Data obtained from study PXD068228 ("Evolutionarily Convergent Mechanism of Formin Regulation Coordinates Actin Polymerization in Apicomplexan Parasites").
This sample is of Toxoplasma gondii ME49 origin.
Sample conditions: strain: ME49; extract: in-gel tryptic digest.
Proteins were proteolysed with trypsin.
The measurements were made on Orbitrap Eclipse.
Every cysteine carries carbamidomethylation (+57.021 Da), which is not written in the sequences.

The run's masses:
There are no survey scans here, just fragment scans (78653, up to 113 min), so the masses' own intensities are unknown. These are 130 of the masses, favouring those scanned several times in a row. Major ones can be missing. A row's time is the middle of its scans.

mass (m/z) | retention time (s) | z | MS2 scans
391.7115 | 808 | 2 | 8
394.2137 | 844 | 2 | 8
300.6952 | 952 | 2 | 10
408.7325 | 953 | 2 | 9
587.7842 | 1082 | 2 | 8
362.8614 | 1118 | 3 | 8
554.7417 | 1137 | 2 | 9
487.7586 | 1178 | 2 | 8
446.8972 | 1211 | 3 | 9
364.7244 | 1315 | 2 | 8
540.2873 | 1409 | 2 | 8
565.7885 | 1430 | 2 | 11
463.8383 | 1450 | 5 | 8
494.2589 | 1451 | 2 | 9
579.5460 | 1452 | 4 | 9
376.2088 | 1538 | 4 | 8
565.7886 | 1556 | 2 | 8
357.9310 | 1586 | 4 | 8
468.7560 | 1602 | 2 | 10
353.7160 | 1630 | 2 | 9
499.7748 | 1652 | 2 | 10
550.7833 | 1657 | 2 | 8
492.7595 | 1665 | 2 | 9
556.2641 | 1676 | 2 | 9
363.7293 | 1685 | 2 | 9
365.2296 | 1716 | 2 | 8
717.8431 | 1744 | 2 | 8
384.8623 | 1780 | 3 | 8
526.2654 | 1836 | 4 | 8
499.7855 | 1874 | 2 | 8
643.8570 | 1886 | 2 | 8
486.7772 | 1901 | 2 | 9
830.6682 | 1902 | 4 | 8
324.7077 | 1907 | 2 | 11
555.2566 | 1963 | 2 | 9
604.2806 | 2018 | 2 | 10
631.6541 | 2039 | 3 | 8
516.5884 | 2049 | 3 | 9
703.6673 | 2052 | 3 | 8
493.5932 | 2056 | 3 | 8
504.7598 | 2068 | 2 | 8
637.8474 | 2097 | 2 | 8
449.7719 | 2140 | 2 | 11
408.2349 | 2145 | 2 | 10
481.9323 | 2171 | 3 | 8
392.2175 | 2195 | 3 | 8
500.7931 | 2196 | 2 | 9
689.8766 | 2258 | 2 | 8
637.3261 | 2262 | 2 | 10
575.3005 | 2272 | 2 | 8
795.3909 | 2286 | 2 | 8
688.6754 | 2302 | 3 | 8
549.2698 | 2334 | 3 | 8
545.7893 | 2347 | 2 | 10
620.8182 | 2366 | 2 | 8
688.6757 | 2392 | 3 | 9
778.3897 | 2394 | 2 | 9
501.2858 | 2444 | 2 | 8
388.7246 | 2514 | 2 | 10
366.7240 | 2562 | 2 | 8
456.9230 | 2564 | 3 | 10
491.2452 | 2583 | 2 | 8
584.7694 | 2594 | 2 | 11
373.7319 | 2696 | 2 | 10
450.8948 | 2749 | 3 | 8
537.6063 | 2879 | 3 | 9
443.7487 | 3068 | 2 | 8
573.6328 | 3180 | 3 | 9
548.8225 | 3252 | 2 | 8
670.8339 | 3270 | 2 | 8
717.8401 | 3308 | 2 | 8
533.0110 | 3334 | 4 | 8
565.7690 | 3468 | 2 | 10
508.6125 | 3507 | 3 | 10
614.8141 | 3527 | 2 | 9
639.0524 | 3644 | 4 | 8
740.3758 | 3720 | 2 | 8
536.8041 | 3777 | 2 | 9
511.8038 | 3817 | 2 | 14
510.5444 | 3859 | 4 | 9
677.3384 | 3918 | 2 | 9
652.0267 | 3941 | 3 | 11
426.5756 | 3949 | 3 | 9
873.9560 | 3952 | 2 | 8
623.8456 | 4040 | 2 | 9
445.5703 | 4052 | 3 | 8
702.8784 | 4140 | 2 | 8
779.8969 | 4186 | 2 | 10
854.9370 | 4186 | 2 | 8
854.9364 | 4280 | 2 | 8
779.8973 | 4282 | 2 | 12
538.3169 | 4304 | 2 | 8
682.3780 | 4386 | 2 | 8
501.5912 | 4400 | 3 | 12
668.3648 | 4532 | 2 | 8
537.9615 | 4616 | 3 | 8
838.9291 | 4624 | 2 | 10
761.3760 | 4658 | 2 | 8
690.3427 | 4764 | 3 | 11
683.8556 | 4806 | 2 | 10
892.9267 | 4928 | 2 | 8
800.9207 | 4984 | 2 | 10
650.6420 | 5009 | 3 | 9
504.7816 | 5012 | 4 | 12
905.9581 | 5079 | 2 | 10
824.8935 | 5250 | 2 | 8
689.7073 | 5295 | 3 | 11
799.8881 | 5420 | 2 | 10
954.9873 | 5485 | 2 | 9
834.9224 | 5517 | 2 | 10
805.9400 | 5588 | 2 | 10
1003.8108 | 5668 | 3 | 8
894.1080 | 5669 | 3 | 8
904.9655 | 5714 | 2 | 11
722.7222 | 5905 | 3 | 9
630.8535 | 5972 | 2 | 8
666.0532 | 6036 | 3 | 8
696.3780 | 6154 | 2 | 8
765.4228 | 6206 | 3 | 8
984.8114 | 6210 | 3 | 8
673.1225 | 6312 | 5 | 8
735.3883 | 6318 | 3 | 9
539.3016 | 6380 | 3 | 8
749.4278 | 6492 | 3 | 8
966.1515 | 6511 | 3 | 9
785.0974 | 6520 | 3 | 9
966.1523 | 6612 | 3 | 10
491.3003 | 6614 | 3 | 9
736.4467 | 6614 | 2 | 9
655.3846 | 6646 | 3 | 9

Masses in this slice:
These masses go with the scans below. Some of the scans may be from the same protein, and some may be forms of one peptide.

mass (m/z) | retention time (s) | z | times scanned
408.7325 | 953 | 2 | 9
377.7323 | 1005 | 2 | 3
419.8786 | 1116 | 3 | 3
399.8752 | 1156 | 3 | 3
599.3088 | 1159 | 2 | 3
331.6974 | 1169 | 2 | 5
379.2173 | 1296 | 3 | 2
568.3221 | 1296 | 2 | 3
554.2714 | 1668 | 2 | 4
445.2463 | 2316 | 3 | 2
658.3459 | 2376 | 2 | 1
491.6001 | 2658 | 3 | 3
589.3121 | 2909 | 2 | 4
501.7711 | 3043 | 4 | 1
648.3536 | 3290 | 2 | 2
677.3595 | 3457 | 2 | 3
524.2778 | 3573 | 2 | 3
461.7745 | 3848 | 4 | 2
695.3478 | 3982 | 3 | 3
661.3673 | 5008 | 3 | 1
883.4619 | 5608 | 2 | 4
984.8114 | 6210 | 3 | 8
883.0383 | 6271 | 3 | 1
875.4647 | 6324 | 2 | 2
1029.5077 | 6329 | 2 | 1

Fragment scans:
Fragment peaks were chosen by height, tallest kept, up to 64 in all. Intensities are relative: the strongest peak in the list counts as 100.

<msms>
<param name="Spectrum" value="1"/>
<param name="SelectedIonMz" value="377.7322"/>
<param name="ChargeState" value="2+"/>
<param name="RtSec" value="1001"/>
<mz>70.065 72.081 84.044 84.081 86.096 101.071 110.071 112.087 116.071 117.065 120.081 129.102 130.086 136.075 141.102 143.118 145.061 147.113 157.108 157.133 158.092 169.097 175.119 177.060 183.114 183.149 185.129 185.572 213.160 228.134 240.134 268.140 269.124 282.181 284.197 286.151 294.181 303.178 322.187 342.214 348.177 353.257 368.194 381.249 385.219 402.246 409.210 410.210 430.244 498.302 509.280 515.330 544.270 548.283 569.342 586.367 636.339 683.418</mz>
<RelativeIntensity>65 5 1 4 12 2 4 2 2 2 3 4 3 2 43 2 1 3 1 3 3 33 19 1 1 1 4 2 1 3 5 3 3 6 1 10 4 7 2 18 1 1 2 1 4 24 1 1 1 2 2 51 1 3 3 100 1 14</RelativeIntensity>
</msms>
Assignments:
mz,ion
175.119,y1 +R
303.178,y2 +Q
402.246,y3 +V
515.330,y4 +L
586.367,y5 +A
683.418,y6 +P
342.214,y6++
169.097,b2 +AP
240.134,b3 +A
157.108,y1-H2O
158.092,y1-NH3
286.151,y2-NH3
385.219,y3-NH3
498.302,y4-NH3
569.342,y5-NH3
141.102,a2
157.133,AL-CO internal
185.129,AL internal
213.160,LV internal
228.134,VQ internal
282.181,PAL internal
284.197,ALV internal
381.249,PALV internal
70.065,imm. P
72.081,imm. V
84.044,imm. Q-NH3
86.096,imm. L/I
101.071,imm. Q
112.087,imm. R-NH3
Peptide matches: {"APALVQR": "99%"}

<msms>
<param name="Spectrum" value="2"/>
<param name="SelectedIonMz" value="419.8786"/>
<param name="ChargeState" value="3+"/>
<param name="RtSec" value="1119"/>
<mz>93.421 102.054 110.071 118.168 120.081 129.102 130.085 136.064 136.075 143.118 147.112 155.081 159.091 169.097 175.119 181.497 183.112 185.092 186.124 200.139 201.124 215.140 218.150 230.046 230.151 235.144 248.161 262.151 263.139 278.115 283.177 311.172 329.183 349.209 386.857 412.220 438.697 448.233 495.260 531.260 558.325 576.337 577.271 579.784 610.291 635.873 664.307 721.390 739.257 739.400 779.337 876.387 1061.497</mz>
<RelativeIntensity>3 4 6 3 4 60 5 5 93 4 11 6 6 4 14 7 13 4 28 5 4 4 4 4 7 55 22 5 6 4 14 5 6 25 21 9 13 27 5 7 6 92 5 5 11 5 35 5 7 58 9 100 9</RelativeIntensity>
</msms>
Assignments:
mz,ion
175.119,y1 +R
262.151,y2 +S
448.233,y3 +W
577.271,y4 +E
664.307,y5 +S
779.337,y6 +D
876.387,y7 +P
438.697,y7++
1061.497,y9 +GK
531.260,y9++
579.784,y10++ +P
386.857,y10+++
183.112,b4-NH3++
283.177,PGK internal
495.260,PGKPD internal
102.054,imm. E
159.091,imm. W
Peptide matches: {"VPGKPDSEWSR": "99%"}

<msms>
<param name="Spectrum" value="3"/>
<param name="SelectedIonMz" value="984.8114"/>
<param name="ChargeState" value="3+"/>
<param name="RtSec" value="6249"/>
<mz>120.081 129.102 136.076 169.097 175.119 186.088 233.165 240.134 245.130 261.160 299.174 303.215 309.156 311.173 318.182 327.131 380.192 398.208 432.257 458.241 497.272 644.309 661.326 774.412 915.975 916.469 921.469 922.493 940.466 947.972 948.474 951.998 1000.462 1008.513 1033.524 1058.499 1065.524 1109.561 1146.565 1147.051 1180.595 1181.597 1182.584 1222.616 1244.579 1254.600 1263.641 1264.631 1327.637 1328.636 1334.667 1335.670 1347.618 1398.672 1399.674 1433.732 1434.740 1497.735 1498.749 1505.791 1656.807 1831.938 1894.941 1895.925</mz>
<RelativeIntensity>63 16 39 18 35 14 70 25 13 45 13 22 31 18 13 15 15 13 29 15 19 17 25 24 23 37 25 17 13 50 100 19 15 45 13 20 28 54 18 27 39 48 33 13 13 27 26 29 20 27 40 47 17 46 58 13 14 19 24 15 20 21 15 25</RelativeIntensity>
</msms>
Assignments:
mz,ion
175.119,y1 +R
303.215,y2 +K
432.257,y3 +E
774.412,y6 +LND
921.469,y7 +F
1008.513,y8 +S
1109.561,y9 +T
1180.595,y10 +A
1327.637,y11 +M[+15.9949]
1398.672,y12 +A
1497.735,y13 +V
1894.941,y18
947.972,y18++
1146.565,y21++ +YYA
261.160,b2 +FL
318.182,b3 +G
661.326,b7
1058.499,b10 +YYA
1263.641,y11-CH4SO
1334.667,y12-CH4SO
1433.732,y13-CH4SO
915.975,y18-CH4SO++
644.309,b7-NH3
233.165,a2
169.097,AP internal
186.088,GQ internal
240.134,APA internal
299.174,LGQ internal
311.173,APAA internal
497.272,PAASAV internal
120.081,imm. F
136.076,imm. Y
916.469,y18-CH4SO++ iso1
948.474,y18++ iso1
1181.597,y10 iso1
1328.636,y11 iso1
1335.670,y12-CH4SO iso1
1399.674,y12 iso1
1434.740,y13-CH4SO iso1
1498.749,y13 iso1
Peptide matches: {"FLGQGSAYYAPAASAVAM[+15.9949]ATSFLNDEKR": "99%"}

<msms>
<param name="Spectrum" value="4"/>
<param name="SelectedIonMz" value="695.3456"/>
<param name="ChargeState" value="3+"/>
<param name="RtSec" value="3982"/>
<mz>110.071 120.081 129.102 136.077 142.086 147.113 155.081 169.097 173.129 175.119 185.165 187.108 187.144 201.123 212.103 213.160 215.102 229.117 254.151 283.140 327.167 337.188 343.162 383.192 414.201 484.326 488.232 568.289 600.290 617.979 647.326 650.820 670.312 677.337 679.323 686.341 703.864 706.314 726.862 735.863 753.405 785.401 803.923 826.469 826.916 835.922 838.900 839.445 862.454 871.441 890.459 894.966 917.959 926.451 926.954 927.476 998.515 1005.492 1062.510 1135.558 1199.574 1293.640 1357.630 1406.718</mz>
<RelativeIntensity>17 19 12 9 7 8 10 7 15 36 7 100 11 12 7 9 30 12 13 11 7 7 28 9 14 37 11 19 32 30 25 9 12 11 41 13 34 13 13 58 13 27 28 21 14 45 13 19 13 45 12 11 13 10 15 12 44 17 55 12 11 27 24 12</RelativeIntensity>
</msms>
Assignments:
mz,ion
175.119,y1 +R
484.326,y4 +PLV
890.459,y7 +CM[+15.9949]V
1005.492,y8 +D
1062.510,y9 +G
1199.574,y10 +H
600.290,y10++
650.820,y11++ +T
1357.630,y12 +G
679.323,y12++
735.863,y13++ +I
785.401,y14++ +V
835.922,y15++ +T
871.441,y16++ +A
215.102,b2 +DV
343.162,b3 +Q
414.201,b4 +A
998.515,y9-CH4SO
568.289,y10-CH4SO++
1293.640,y12-CH4SO
647.326,y12-CH4SO++
670.312,y12-H2O++
1406.718,y13-CH4SO
703.864,y13-CH4SO++
726.862,y13-H2O++
753.405,y14-CH4SO++
803.923,y15-CH4SO++
826.916,y15-H2O++
839.445,y16-CH4SO++
926.954,y17-NH3++
187.108,a2
173.129,TV-CO internal
185.165,VI-CO internal
201.123,TV internal
213.160,VI internal
110.071,imm. H
Peptide matches: {"DVQATVIGTHGDCM[+15.9949]VPLVR": "99%"}

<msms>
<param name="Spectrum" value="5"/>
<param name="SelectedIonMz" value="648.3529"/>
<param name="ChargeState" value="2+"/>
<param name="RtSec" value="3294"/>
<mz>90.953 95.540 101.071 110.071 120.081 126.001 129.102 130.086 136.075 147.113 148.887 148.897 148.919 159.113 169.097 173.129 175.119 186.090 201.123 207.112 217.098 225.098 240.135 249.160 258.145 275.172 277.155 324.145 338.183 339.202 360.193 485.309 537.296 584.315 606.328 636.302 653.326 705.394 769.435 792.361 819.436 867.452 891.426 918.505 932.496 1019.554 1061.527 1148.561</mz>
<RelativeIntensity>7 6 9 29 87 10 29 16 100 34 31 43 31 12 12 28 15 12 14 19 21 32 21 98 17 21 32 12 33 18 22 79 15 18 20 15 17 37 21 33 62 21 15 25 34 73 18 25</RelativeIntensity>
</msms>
Assignments:
mz,ion
147.113,y1 +K
275.172,y2 +Q
485.309,y4 +PI
705.394,y6 +GY
819.436,y7 +N
918.505,y8 +V
1019.554,y9 +T
277.155,b2 +YI
129.102,y1-H2O
130.086,y1-NH3
258.145,y2-NH3
360.193,b3-H2O
891.426,b8-NH3
249.160,a2
173.129,TV-CO internal
201.123,TV internal
339.202,PIQ internal
101.071,imm. Q
136.075,imm. Y
Peptide matches: {"YITVNGYPIQK": "99%"}

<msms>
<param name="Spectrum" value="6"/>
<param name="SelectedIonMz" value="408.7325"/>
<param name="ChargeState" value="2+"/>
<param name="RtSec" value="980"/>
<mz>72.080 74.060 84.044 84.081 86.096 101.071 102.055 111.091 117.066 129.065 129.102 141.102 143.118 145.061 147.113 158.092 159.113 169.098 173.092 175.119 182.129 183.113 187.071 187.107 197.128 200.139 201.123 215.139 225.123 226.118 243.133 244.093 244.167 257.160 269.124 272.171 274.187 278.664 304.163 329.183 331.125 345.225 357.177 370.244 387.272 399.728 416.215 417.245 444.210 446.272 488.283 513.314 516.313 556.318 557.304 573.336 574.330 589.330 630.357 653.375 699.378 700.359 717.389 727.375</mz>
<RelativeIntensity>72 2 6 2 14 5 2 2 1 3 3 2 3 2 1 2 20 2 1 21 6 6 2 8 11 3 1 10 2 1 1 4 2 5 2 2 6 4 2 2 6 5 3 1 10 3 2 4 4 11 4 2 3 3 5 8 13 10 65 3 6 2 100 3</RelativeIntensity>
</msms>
Assignments:
mz,ion
175.119,y1 +R
274.187,y2 +V
387.272,y3 +I
516.313,y4 +E
573.336,y5 +G
630.357,y6 +G
717.389,y7 +S
187.107,b2 +VS
158.092,y1-NH3
257.160,y2-NH3
370.244,y3-NH3
699.378,y7-H2O
700.359,y7-NH3
169.098,b2-H2O
226.118,b3-H2O
159.113,a2
399.728,p-H2O++
117.066,SG-CO internal
145.061,SG internal
187.071,GE internal
215.139,EI-CO internal
225.123,EI-H2O internal
243.133,EI internal
244.093,GGE internal
331.125,SGGE internal
357.177,GGEI internal
72.080,imm. V
84.044,imm. E-H2O
86.096,imm. L/I
102.055,imm. E
Peptide matches: {"VSGGEIVR": "99%"}

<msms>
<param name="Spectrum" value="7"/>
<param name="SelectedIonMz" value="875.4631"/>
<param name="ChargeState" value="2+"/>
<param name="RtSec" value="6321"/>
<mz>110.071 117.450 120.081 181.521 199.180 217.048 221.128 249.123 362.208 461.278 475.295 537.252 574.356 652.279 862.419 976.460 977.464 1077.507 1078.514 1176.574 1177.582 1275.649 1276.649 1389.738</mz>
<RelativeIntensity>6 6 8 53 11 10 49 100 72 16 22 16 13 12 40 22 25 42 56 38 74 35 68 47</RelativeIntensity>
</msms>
Assignments:
mz,ion
537.252,y4
652.279,y5 +D
862.419,y7 +PL
976.460,y8 +N
1077.507,y9 +T
1176.574,y10 +V
1275.649,y11 +V
249.123,b2 +TF
362.208,b3 +I
475.295,b4 +I
574.356,b5 +V
221.128,a2
120.081,imm. F
977.464,y8 iso1
Peptide matches: {"TFIIVVTNPLDCMVK": "90%"}

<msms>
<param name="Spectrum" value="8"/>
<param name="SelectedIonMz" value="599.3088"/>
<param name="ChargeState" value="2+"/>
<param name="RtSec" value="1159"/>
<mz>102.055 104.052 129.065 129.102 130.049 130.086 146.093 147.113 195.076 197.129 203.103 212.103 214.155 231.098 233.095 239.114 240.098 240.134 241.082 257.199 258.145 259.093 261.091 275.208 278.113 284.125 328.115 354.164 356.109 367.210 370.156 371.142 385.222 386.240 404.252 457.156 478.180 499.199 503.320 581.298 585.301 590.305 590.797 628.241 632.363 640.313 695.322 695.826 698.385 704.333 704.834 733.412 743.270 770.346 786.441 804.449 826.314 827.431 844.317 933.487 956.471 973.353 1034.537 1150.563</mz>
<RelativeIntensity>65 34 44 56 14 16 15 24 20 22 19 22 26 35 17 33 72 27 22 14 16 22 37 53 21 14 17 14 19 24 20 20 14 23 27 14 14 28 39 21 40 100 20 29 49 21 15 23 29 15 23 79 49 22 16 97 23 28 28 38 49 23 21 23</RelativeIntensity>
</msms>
Assignments:
mz,ion
147.113,y1 +K
385.222,y3 +HT
585.301,y5 +AE
698.385,y6 +I
827.431,y7 +E
956.471,y8 +E
129.102,y1-H2O
130.086,y1-NH3
367.210,y3-H2O
354.164,b3-NH3
214.155,a2
590.305,p-H2O++
590.797,p-NH3++
102.055,imm. E
Peptide matches: {"QLEEIAEHTK": "99%"}
Further peaks fit a co-eluting peptide: QQMEEDTEATEVEKK (3+, m/z 598.94): y2 275.208, y3 404.252, y4 503.320, y5 632.363, y6 733.412, y7 804.449, y8 933.487, y9 1034.537

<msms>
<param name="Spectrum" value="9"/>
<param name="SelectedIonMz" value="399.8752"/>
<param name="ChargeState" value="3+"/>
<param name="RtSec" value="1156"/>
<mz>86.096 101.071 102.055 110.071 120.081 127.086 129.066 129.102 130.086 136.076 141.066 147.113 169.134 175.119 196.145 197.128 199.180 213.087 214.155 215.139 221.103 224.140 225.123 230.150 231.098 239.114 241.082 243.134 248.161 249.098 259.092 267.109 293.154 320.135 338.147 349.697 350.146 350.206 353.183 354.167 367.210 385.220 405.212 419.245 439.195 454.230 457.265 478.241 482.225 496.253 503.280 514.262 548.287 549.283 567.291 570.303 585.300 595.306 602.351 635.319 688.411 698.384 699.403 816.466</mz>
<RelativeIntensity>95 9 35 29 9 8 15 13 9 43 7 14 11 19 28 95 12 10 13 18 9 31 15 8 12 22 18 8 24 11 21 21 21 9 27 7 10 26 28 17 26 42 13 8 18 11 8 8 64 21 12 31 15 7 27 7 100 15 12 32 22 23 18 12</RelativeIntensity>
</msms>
The same neutral mass as scan 8, at another charge and at about the same time. Shared peaks include scan 8's y1, y3, y5 and y6.
Assignments:
mz,ion
147.113,y1 +K
248.161,y2 +T
385.220,y3 +H
514.262,y4 +E
585.300,y5 +A
293.154,y5++
698.384,y6 +I
349.697,y6++
129.102,y1-H2O
130.086,y1-NH3
230.150,y2-H2O
367.210,y3-H2O
496.253,y4-H2O
567.291,y5-H2O
405.212,y7-H2O++
224.140,b2-H2O
225.123,b2-NH3
353.183,b3-H2O
354.167,b3-NH3
482.225,b4-H2O
595.306,b5-H2O
101.071,a1
214.155,a2
215.139,LE-CO internal
221.103,HT-H2O internal
231.098,EE-CO internal
239.114,HT internal
241.082,EE-H2O internal
243.134,LE internal
249.098,EH-H2O internal
259.092,EE internal
267.109,EH internal
320.135,AEH-H2O internal
338.147,AEH internal
439.195,AEHT internal
86.096,imm. L/I
102.055,imm. E
110.071,imm. H
Peptide matches: {"QLEEIAEHTK": "99%"}

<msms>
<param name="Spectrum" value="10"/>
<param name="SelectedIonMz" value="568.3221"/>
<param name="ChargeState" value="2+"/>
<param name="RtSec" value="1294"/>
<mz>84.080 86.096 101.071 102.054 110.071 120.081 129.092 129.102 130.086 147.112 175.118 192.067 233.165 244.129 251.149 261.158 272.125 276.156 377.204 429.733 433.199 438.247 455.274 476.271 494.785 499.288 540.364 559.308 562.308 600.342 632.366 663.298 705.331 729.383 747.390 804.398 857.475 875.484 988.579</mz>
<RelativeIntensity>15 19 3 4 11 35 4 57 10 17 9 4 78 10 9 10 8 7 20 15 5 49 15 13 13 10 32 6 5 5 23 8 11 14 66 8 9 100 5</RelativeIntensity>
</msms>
Assignments:
mz,ion
147.112,y1 +K
276.156,y2 +E
377.204,y3 +T
476.271,y4 +V
632.366,y6 +GV
747.390,y7 +D
875.484,y8 +K
438.247,y8++
988.579,y9 +I
494.785,y9++
261.158,b2 +FI
129.102,y1-H2O
130.086,y1-NH3
729.383,y7-H2O
857.475,y8-H2O
429.733,y8-NH3++
233.165,a2
559.308,p-H2O++
244.129,KD internal
272.125,DGV internal
84.080,imm. K-NH3
86.096,imm. L/I
102.054,imm. E
120.081,imm. F
Peptide matches: {"FIKDGVVTEK": "99%"}

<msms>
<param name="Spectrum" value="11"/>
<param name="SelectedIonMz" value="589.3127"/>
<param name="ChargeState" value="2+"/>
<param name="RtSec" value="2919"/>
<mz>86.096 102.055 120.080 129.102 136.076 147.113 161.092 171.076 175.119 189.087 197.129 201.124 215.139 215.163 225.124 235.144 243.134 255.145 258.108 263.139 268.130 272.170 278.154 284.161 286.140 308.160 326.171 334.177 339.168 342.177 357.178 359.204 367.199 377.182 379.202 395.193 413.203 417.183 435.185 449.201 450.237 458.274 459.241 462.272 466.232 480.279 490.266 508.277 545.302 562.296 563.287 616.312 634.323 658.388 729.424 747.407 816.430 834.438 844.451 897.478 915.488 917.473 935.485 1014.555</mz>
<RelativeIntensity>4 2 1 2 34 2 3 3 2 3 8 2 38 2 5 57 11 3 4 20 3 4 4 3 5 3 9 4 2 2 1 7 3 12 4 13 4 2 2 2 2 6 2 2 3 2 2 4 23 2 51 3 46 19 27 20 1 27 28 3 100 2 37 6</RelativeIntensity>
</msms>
Assignments:
mz,ion
175.119,y1 +R
272.170,y2 +P
359.204,y3 +S
458.274,y4 +V
545.302,y5 +S
658.388,y6 +L
729.424,y7 +A
844.451,y8 +D
915.488,y9 +A
1014.555,y10 +V
263.139,b2 +YV
334.177,b3 +A
449.201,b4 +D
255.145,y2-NH3
342.177,y3-NH3
897.478,y9-H2O
235.144,a2
201.124,LS internal
258.108,ADA internal
284.161,VSP internal
286.140,VAD internal
357.178,VADA internal
86.096,imm. L/I
136.076,imm. Y
Peptide matches: {"YVADALSVSPR": "99%"}
Further peaks fit a co-eluting peptide: ELTSLAPSTMK (2+, m/z 589.31): y1 147.113, b2 243.134, y2 278.154, y3 379.202, y4 466.232, y5 563.287, y6 634.323, y7 747.407, y8 834.438, y9 935.485

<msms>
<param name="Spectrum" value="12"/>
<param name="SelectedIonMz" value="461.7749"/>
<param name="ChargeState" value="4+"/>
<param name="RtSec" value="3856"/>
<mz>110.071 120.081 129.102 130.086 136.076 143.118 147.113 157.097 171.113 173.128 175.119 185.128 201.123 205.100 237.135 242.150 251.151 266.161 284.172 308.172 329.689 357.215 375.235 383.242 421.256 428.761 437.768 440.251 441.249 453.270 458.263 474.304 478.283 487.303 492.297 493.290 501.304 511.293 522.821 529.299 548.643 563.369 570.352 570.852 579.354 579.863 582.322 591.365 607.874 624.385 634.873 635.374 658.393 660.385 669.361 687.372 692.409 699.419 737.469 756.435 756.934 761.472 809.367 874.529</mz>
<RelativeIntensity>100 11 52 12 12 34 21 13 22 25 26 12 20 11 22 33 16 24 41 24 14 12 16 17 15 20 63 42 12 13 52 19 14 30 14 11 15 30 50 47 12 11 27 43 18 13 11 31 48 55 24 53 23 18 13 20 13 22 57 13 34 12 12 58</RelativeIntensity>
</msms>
Assignments:
mz,ion
147.113,y1 +K
284.172,y2 +H
383.242,y3 +V
624.385,y5 +LQ
737.469,y6 +L
874.529,y7 +H
437.768,y7++
487.303,y8++ +V
522.821,y9++ +A
607.874,y11++ +GL
658.393,y12++ +T
357.215,b3 +KLD
458.263,b4 +T
529.299,b5 +A
687.372,b7 +TG
129.102,y1-H2O
130.086,y1-NH3
266.161,y2-H2O
493.290,y4-H2O
570.852,y10-NH3++
440.251,b4-H2O
669.361,b7-H2O
501.304,a5
143.118,GL-CO internal
171.113,GL internal
185.128,LA internal
237.135,VH internal
242.150,LQ internal
251.151,HL internal
308.172,AVH internal
421.256,LAVH internal
492.297,HLLQ internal
110.071,imm. H
Peptide matches: {"KLDTATGLAVHLLQVHK": "99%"}

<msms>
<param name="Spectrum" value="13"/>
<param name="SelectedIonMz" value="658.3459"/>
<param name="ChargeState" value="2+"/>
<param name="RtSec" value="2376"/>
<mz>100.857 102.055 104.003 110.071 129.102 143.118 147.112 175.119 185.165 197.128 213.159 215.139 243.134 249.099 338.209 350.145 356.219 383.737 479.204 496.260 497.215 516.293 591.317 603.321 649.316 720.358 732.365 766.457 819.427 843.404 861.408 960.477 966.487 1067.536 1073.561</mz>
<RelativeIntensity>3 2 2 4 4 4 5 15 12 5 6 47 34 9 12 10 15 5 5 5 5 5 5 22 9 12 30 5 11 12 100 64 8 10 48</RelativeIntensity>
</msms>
Assignments:
mz,ion
175.119,y1 +R
516.293,y4 +NVQ
603.321,y5 +S
732.365,y6 +E
861.408,y7 +E
960.477,y8 +V
1073.561,y9 +L
243.134,b2 +EI
356.219,b3 +L
843.404,y7-H2O
338.209,b3-H2O
102.055,a1
215.139,a2
185.165,LV-CO internal
213.159,LV internal
Peptide matches: {"EILVEESNVQR": "99%"}

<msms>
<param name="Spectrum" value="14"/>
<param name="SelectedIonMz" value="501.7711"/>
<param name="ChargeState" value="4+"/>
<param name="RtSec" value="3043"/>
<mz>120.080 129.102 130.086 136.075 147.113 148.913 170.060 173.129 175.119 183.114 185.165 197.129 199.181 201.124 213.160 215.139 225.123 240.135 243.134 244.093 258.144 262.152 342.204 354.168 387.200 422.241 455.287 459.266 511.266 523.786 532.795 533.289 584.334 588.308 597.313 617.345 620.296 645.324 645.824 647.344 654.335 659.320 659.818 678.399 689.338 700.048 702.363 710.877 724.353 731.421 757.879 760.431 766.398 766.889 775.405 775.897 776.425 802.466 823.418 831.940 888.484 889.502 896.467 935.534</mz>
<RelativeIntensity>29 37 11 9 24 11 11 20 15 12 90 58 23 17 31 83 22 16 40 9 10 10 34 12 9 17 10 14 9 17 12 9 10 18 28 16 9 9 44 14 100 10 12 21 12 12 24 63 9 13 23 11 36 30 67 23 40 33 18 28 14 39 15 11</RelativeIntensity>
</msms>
Assignments:
mz,ion
147.113,y1 +K
422.241,y3 +FQ
678.399,y5 +KQ
935.534,y7 +EK
532.795,y8++ +E
597.313,y9++ +E
654.335,y10++ +N
710.877,y11++ +L
775.405,y12++ +E
831.940,y13++ +L
896.467,y14++ +E
213.160,b2 +VI
342.204,b3 +E
455.287,b4 +L
584.334,b5 +E
129.102,y1-H2O
130.086,y1-NH3
258.144,y2-NH3
459.266,y7-H2O++
523.786,y8-H2O++
588.308,y9-H2O++
645.324,y10-H2O++
645.824,y10-NH3++
702.363,y11-NH3++
766.398,y12-H2O++
766.889,y12-NH3++
185.165,a2
215.139,IE-CO internal
225.123,IE-H2O internal
243.134,IE internal
244.093,NE internal
120.080,imm. F
Peptide matches: {"VIELELNEEEKKQFQK": "99%"}

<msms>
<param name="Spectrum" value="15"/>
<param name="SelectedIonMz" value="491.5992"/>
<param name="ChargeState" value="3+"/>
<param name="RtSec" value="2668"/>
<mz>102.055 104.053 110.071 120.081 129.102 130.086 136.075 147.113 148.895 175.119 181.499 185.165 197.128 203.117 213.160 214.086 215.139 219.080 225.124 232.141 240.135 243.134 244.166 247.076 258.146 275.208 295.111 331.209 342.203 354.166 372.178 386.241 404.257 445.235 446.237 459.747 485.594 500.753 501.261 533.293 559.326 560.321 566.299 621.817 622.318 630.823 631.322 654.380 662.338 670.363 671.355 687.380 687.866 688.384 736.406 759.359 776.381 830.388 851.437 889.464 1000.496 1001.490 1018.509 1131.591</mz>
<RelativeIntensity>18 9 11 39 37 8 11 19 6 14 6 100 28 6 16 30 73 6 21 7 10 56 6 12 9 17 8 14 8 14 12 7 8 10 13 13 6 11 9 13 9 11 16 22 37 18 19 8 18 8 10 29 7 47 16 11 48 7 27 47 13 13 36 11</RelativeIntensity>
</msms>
Compared with scan 14, the neutral mass is about 531.28 Da lighter. Recurring here: scan 14's b2, b3 and y1. Shifted by that mass, divided by the ion's charge: that scan's y11++ to 445.235 (y7++ here), y13++ to 566.299 (y9++ here), y14++ to 630.823 (y10++ here).
Assignments:
mz,ion
147.113,y1 +K
275.208,y2 +K
533.293,y4 +EE
662.338,y5 +E
776.381,y6 +N
889.464,y7 +L
445.235,y7++
1018.509,y8 +E
1131.591,y9 +L
566.299,y9++
630.823,y10++ +E
213.160,b2 +VI
342.203,b3 +E
129.102,y1-H2O
130.086,y1-NH3
386.241,y3-H2O
258.146,y4-H2O++
759.359,y6-NH3
1000.496,y8-H2O
500.753,y8-H2O++
621.817,y10-H2O++
185.165,a2
485.594,p-H2O+++
215.139,IE-CO internal
225.124,IE-H2O internal
243.134,IE internal
354.166,ELE-H2O internal
372.178,ELE internal
102.055,imm. E
631.322,y10++ iso1
Peptide matches: {"VIELELNEEEKK": "99%"}

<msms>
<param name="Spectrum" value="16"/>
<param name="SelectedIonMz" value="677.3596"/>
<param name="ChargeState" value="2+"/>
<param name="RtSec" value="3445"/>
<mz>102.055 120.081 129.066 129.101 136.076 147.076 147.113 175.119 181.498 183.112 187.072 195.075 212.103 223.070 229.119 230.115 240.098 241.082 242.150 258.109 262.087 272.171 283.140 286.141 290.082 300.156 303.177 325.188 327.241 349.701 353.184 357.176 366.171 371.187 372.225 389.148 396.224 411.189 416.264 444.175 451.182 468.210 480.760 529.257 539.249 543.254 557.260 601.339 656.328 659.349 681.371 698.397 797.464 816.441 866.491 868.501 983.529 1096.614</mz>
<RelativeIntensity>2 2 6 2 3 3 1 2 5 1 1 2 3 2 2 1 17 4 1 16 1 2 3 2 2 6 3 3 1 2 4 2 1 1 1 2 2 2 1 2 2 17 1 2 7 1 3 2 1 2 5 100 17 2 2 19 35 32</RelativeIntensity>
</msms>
Assignments:
mz,ion
175.119,y1 +R
303.177,y3 +AG
416.264,y4 +L
601.339,y6 +NA
698.397,y7 +P
349.701,y7++
797.464,y8 +V
868.501,y9 +A
983.529,y10 +D
1096.614,y11 +I
258.109,b2 +EQ
557.260,b5 +IDA
656.328,b6 +V
681.371,y7-NH3
240.098,b2-H2O
241.082,b2-NH3
353.184,b3-H2O
468.210,b4-H2O
539.249,b5-H2O
102.055,a1
230.115,a2
129.066,AG internal
187.072,DA internal
212.103,PN internal
229.119,ID internal
242.150,QI internal
283.140,PNA internal
286.141,DAV internal
300.156,IDA internal
357.176,QID internal
396.224,PNAL internal
Peptide matches: {"EQIDAVPNALAGR": "99%"}

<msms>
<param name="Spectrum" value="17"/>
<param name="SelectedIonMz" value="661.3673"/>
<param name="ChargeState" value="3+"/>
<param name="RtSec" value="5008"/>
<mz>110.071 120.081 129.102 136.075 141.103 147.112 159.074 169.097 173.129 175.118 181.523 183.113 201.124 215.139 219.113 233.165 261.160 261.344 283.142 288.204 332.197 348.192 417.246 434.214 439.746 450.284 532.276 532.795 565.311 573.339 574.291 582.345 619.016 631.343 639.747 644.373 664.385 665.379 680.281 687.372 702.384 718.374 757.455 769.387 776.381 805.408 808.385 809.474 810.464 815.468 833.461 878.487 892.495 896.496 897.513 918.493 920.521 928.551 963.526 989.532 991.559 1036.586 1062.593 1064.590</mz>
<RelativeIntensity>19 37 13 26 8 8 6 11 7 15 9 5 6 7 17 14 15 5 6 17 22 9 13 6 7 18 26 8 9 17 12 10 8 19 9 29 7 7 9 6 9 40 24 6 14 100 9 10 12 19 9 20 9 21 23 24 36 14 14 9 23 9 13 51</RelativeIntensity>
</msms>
Assignments:
mz,ion
175.118,y1 +R
288.204,y2 +I
417.246,y3 +E
532.276,y4 +D
631.343,y5 +V
718.374,y6 +S
805.408,y7 +S
918.493,y8 +I
989.532,y9 +A
261.160,b2 +LF
332.197,b3 +A
582.345,b5 +LH
809.474,b8 +GGL
896.496,b9 +S
1064.590,b11 +PA
532.795,b11++
878.487,b9-H2O
439.746,b9-H2O++
233.165,a2
141.103,PA-CO internal
169.097,PA internal
173.129,LS-CO internal
183.113,LS-H2O internal
201.124,LS internal
219.113,FA internal
110.071,imm. H
120.081,imm. F
Peptide matches: {"LFALHGGLSPAISSVDEIR": "90%"}

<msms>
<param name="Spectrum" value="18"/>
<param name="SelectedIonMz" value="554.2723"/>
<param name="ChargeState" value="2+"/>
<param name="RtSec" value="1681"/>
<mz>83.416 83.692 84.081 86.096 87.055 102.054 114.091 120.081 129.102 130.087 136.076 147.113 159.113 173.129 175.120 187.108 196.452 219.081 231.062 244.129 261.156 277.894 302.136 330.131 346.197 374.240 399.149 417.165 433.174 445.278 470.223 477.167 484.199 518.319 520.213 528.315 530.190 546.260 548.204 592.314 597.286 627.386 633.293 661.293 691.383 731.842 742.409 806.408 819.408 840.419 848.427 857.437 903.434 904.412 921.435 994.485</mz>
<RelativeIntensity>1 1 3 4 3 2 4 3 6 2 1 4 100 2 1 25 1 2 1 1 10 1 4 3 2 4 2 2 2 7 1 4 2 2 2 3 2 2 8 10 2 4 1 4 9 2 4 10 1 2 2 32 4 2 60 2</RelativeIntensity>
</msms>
Assignments:
mz,ion
147.113,y1 +K
261.156,y2 +N
374.240,y3 +L
445.278,y4 +A
592.314,y5 +M[+15.9949]
691.383,y6 +V
346.197,y6++
806.408,y7 +D
921.435,y8 +D
187.108,b2 +SV
302.136,b3 +D
417.165,b4 +D
129.102,y1-H2O
130.087,y1-NH3
244.129,y2-NH3
528.315,y5-CH4SO
627.386,y6-CH4SO
742.409,y7-CH4SO
857.437,y8-CH4SO
903.434,y8-H2O
904.412,y8-NH3
399.149,b4-H2O
159.113,a2
219.081,M[+15.9949]A internal
231.062,DD internal
330.131,VDD internal
433.174,DVM[+15.9949]A internal
477.167,DDVM[+15.9949] internal
84.081,imm. K-NH3
86.096,imm. L/I
87.055,imm. N
Peptide matches: {"SVDDVM[+15.9949]ALNK": "99%"}

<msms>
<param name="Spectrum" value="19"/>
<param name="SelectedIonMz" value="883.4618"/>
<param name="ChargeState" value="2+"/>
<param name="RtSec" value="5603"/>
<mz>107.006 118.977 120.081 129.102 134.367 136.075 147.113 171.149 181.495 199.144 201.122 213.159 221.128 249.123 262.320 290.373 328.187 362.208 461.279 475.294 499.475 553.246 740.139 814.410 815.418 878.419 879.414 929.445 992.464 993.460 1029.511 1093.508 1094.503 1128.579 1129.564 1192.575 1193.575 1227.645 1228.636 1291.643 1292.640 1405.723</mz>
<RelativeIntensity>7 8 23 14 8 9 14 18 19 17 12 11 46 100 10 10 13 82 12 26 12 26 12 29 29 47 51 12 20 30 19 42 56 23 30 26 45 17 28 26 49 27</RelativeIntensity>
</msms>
Relative to scan 7, the neutral mass is about 16.00 Da heavier. Recurring here: scan 7's b2, b3 and b4. Shifted by that mass: scan 7's y4 to 553.246, y7 to 878.419, y8 to 992.464, y9 to 1093.508, y10 to 1192.575.
Assignments:
mz,ion
147.113,y1 +K
553.246,y4 +CM[+15.9949]V
878.419,y7 +PLD
992.464,y8 +N
1093.508,y9 +T
1192.575,y10 +V
1291.643,y11 +V
249.123,b2 +TF
362.208,b3 +I
475.294,b4 +I
129.102,y1-H2O
814.410,y7-CH4SO
1029.511,y9-CH4SO
1128.579,y10-CH4SO
1227.645,y11-CH4SO
221.128,a2
171.149,VV-CO internal
199.144,VV internal
201.122,VT internal
213.159,IV internal
120.081,imm. F
815.418,y7-CH4SO iso1
879.414,y7 iso1
1094.503,y9 iso1
Peptide matches: {"TFIIVVTNPLDCM[+15.9949]VK": "99%"}

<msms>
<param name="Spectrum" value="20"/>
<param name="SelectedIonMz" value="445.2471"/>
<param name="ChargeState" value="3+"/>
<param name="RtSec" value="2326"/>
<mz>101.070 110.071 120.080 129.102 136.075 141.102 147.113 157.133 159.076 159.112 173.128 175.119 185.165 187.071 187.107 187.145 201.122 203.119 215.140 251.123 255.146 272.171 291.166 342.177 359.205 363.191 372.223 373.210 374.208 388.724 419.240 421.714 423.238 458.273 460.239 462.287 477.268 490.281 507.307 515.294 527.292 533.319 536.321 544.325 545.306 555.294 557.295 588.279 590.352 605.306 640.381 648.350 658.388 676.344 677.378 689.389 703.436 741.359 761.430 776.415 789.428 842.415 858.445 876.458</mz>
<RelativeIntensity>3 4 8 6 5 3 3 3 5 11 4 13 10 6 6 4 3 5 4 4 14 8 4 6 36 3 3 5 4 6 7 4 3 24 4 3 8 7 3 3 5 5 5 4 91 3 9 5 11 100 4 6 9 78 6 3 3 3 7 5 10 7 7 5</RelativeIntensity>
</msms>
Compared with scan 11, the neutral mass is about 156.11 Da heavier. Shared peaks include that scan's y1, y2, y3, y4, y5 and y6. Shifted by that mass: that scan's b2 to 419.240 (b3 here), b3 to 490.281 (b4 here), b4 to 605.306 (b5 here).
Assignments:
mz,ion
175.119,y1 +R
272.171,y2 +P
359.205,y3 +S
458.273,y4 +V
545.306,y5 +S
658.388,y6 +L
419.240,b3 +RYV
490.281,b4 +A
605.306,b5 +D
676.344,b6 +A
789.428,b7 +L
876.458,b8 +S
255.146,y2-NH3
342.177,y3-NH3
527.292,y5-H2O
640.381,y6-H2O
201.122,b3-H2O++
588.279,b5-NH3
858.445,b8-H2O
462.287,a4
648.350,a6
761.430,a7
159.076,AD-CO internal
159.112,SV-CO internal
187.071,AD internal
187.107,SV internal
136.075,imm. Y
Peptide matches: {"RYVADALSVSPR": "99%"}

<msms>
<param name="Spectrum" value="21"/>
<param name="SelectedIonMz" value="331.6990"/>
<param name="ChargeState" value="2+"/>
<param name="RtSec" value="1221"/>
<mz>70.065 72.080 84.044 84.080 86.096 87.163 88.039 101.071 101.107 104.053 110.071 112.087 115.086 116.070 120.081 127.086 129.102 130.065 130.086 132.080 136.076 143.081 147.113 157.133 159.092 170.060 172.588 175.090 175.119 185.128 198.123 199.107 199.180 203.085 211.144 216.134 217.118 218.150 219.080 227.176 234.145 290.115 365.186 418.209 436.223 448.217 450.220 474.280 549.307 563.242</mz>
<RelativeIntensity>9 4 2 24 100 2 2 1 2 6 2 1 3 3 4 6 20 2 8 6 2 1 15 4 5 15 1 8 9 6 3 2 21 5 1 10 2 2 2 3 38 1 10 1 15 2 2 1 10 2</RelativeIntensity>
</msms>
Assignments: no assignments
Peptide matches: none found

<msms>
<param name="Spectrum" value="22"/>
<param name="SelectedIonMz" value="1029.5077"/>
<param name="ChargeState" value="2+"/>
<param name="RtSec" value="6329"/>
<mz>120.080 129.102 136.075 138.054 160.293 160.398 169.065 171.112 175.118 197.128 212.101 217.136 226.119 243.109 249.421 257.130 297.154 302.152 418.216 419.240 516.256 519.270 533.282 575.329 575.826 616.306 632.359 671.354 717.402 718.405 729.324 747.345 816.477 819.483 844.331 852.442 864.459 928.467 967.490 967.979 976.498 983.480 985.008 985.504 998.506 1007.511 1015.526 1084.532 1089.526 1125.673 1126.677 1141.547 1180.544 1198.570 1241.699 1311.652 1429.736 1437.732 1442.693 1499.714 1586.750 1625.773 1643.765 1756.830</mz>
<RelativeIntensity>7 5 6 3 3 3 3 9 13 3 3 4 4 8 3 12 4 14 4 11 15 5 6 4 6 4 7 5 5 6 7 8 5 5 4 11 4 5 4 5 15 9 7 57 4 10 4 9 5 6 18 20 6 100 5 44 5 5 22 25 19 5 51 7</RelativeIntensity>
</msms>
Assignments:
mz,ion
175.118,y1 +R
519.270,y4 +CAL
632.359,y5 +L
852.442,y7 +GY
983.480,y8 +M
1084.532,y9 +T
1141.547,y10 +G
1198.570,y11 +G
1311.652,y12 +I
1442.693,y13 +M
1499.714,y14 +G
1586.750,y15 +S
1643.765,y16 +G
171.112,b2 +VA
302.152,b3 +M
616.306,b7
747.345,b8 +M
1625.773,y16-H2O
136.075,imm. Y
Peptide matches: {"VAMIGSGMIGGTMGYLCALR": "99%"}

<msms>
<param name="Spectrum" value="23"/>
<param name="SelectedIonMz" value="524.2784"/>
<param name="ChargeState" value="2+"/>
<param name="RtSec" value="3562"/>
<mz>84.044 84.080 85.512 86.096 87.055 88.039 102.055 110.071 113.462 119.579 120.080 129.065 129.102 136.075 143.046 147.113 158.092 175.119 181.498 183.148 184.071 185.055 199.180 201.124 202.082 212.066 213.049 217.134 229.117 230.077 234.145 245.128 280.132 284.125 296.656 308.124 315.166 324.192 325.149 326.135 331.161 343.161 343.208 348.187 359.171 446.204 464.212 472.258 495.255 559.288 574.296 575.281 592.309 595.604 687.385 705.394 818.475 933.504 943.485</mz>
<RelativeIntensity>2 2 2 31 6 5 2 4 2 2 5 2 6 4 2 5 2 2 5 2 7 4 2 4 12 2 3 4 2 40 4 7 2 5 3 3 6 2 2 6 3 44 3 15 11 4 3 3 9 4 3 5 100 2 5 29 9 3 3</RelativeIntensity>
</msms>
Assignments:
mz,ion
147.113,y1 +K
234.145,y2 +S
348.187,y3 +N
495.255,y4 +F
592.309,y5 +P
296.656,y5++
705.394,y6 +L
818.475,y7 +L
933.504,y8 +D
230.077,b2 +ND
343.161,b3 +L
129.102,y1-H2O
331.161,y3-NH3
574.296,y5-H2O
575.281,y5-NH3
687.385,y6-H2O
212.066,b2-H2O
213.049,b2-NH3
325.149,b3-H2O
326.135,b3-NH3
87.055,a1
202.082,a2
315.166,a3
201.124,DL-CO internal
217.134,PF-CO internal
229.117,DL internal
245.128,PF internal
359.171,PFN internal
446.204,PFNS internal
472.258,LPFN internal
84.080,imm. K-NH3
86.096,imm. L/I
88.039,imm. D
120.080,imm. F
Peptide matches: {"NDLLPFNSK": "99%"}

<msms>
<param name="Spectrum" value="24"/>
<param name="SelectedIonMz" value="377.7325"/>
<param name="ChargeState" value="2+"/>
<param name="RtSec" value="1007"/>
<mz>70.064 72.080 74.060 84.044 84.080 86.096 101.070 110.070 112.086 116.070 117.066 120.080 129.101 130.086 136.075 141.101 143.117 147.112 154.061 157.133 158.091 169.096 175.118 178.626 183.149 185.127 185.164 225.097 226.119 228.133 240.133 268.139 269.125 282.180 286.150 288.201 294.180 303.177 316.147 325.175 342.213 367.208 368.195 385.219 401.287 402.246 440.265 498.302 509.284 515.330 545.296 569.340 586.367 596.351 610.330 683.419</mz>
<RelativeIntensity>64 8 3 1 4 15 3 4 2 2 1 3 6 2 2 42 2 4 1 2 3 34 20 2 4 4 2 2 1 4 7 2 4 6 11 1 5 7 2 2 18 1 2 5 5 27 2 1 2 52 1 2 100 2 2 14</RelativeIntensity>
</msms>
Same precursor as scan 1 and at about the same time. The peaks in common include scan 1's b3, y1, y2, y3, y4, y5, y6 and y6++.
Assignments:
mz,ion
175.118,y1 +R
303.177,y2 +Q
402.246,y3 +V
515.330,y4 +L
586.367,y5 +A
683.419,y6 +P
342.213,y6++
169.096,b2 +AP
240.133,b3 +A
158.091,y1-NH3
286.150,y2-NH3
385.219,y3-NH3
498.302,y4-NH3
569.340,y5-NH3
141.101,a2
157.133,AL-CO internal
185.127,AL internal
228.133,VQ internal
282.180,PAL internal
70.064,imm. P
72.080,imm. V
84.044,imm. Q-NH3
86.096,imm. L/I
101.070,imm. Q
112.086,imm. R-NH3
Peptide matches: {"APALVQR": "99%"}

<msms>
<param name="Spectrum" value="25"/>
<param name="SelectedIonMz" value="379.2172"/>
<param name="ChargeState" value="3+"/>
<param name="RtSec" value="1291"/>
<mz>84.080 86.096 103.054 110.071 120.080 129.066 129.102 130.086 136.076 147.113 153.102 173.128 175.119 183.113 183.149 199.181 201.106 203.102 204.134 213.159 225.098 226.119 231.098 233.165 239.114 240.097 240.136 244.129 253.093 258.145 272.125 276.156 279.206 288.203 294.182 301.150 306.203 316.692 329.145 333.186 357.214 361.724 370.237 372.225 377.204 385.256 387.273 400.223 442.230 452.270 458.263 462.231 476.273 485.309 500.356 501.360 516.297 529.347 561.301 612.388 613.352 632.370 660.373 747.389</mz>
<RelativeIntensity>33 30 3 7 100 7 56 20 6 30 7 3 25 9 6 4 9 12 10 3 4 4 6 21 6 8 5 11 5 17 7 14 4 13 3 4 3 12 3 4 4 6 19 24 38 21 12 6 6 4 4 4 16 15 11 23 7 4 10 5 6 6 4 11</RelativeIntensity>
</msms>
The same neutral mass as scan 10, at another charge and at about the same time. The peaks in common include scan 10's y1, y2, y3, y4 and y7.
Assignments:
mz,ion
147.113,y1 +K
276.156,y2 +E
377.204,y3 +T
476.273,y4 +V
747.389,y7 +DGV
561.301,b5
660.373,b6 +V
129.102,y1-H2O
130.086,y1-NH3
258.145,y2-H2O
458.263,y4-H2O
372.225,b3-NH3
244.129,b4-NH3++
233.165,a2
203.102,TE-CO internal
231.098,TE internal
272.125,DGV internal
301.150,KDG internal
357.214,IKD internal
400.223,KDGV internal
84.080,imm. K-NH3
86.096,imm. L/I
120.080,imm. F
Peptide matches: {"FIKDGVVTEK": "99%"}

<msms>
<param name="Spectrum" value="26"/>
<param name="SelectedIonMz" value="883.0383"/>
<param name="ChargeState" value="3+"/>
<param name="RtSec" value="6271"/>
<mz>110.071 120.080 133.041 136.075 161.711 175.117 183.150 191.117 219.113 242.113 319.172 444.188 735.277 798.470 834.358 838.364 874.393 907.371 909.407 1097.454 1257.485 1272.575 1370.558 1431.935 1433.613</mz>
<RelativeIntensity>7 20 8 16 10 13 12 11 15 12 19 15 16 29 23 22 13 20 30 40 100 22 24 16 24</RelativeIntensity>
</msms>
Assignments:
mz,ion
175.117,y1 +R
319.172,y3 +SG
838.364,y7
909.407,y8 +A
1097.454,y10 +GM
1257.485,y11 +C
1370.558,y12 +I
907.371,y16++
735.277,b7
834.358,b8 +V
444.188,PTNM internal
Peptide matches: {"VMCEASGVPTNMICGMACMLDSGR": "90%"}

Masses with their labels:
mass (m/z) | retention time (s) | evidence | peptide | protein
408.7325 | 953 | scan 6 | VSGGEIVR | LDH1
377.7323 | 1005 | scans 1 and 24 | APALVQR | LDH1
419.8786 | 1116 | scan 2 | VPGKPDSEWSR | LDH1
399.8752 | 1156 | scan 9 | QLEEIAEHTK | LDH1
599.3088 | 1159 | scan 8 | QLEEIAEHTK | LDH1
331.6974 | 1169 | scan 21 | no label | -
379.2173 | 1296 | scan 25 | FIKDGVVTEK | LDH1
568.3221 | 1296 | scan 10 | FIKDGVVTEK | LDH1
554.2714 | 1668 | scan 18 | SVDDVM[+15.9949]ALNK | LDH1
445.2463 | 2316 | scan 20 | RYVADALSVSPR | LDH1
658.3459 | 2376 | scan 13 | EILVEESNVQR | Serine/threonine-protein phosphatase (S8F8G0)
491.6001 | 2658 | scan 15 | VIELELNEEEKK | LDH1
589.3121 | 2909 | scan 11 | YVADALSVSPR | LDH1
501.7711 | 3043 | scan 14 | VIELELNEEEKKQFQK | LDH1
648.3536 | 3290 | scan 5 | YITVNGYPIQK | LDH1
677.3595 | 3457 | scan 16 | EQIDAVPNALAGR | Zinc finger, c2h2 type domain-containing protein (S8F8C7)
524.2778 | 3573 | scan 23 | NDLLPFNSK | LDH1
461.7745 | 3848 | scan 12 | KLDTATGLAVHLLQVHK | Zinc finger, c2h2 type domain-containing protein (S8F8C7)
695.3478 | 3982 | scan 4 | DVQATVIGTHGDCM[+15.9949]VPLVR | LDH1
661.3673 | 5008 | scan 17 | LFALHGGLSPAISSVDEIR | Serine/threonine-protein phosphatase (S8F8G0)
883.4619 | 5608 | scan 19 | TFIIVVTNPLDCM[+15.9949]VK | LDH1
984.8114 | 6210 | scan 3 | FLGQGSAYYAPAASAVAM[+15.9949]ATSFLNDEKR | LDH1
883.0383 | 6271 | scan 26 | VMCEASGVPTNMICGMACMLDSGR | LDH1
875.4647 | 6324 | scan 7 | TFIIVVTNPLDCMVK | LDH1
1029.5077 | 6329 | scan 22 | VAMIGSGMIGGTMGYLCALR | LDH1

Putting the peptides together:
- Scans 1, 2, 3, 4, 5, 6, 7, 8, 9, 10, 11, 14, 15, 18, 19, 20, 22, 23, 24, 25 and 26: 17 peptides of L-lactate dehydrogenase (LDH1, A0A125YWC9). These scans cover residues 2-8, 12-31, 91-110, 126-164, 167-264 and 297-322 of its 329 residues.
- Scans 12 and 16: 2 peptides of Zinc finger, c2h2 type domain-containing protein (TGME49_286710, S8F8C7). These scans cover residues 45-74 of its 287 residues.
- Scans 13 and 17: 2 peptides of Serine/threonine-protein phosphatase (TGME49_286210, S8F8G0). These scans cover residues 65-75 and 191-209 of its 338 residues.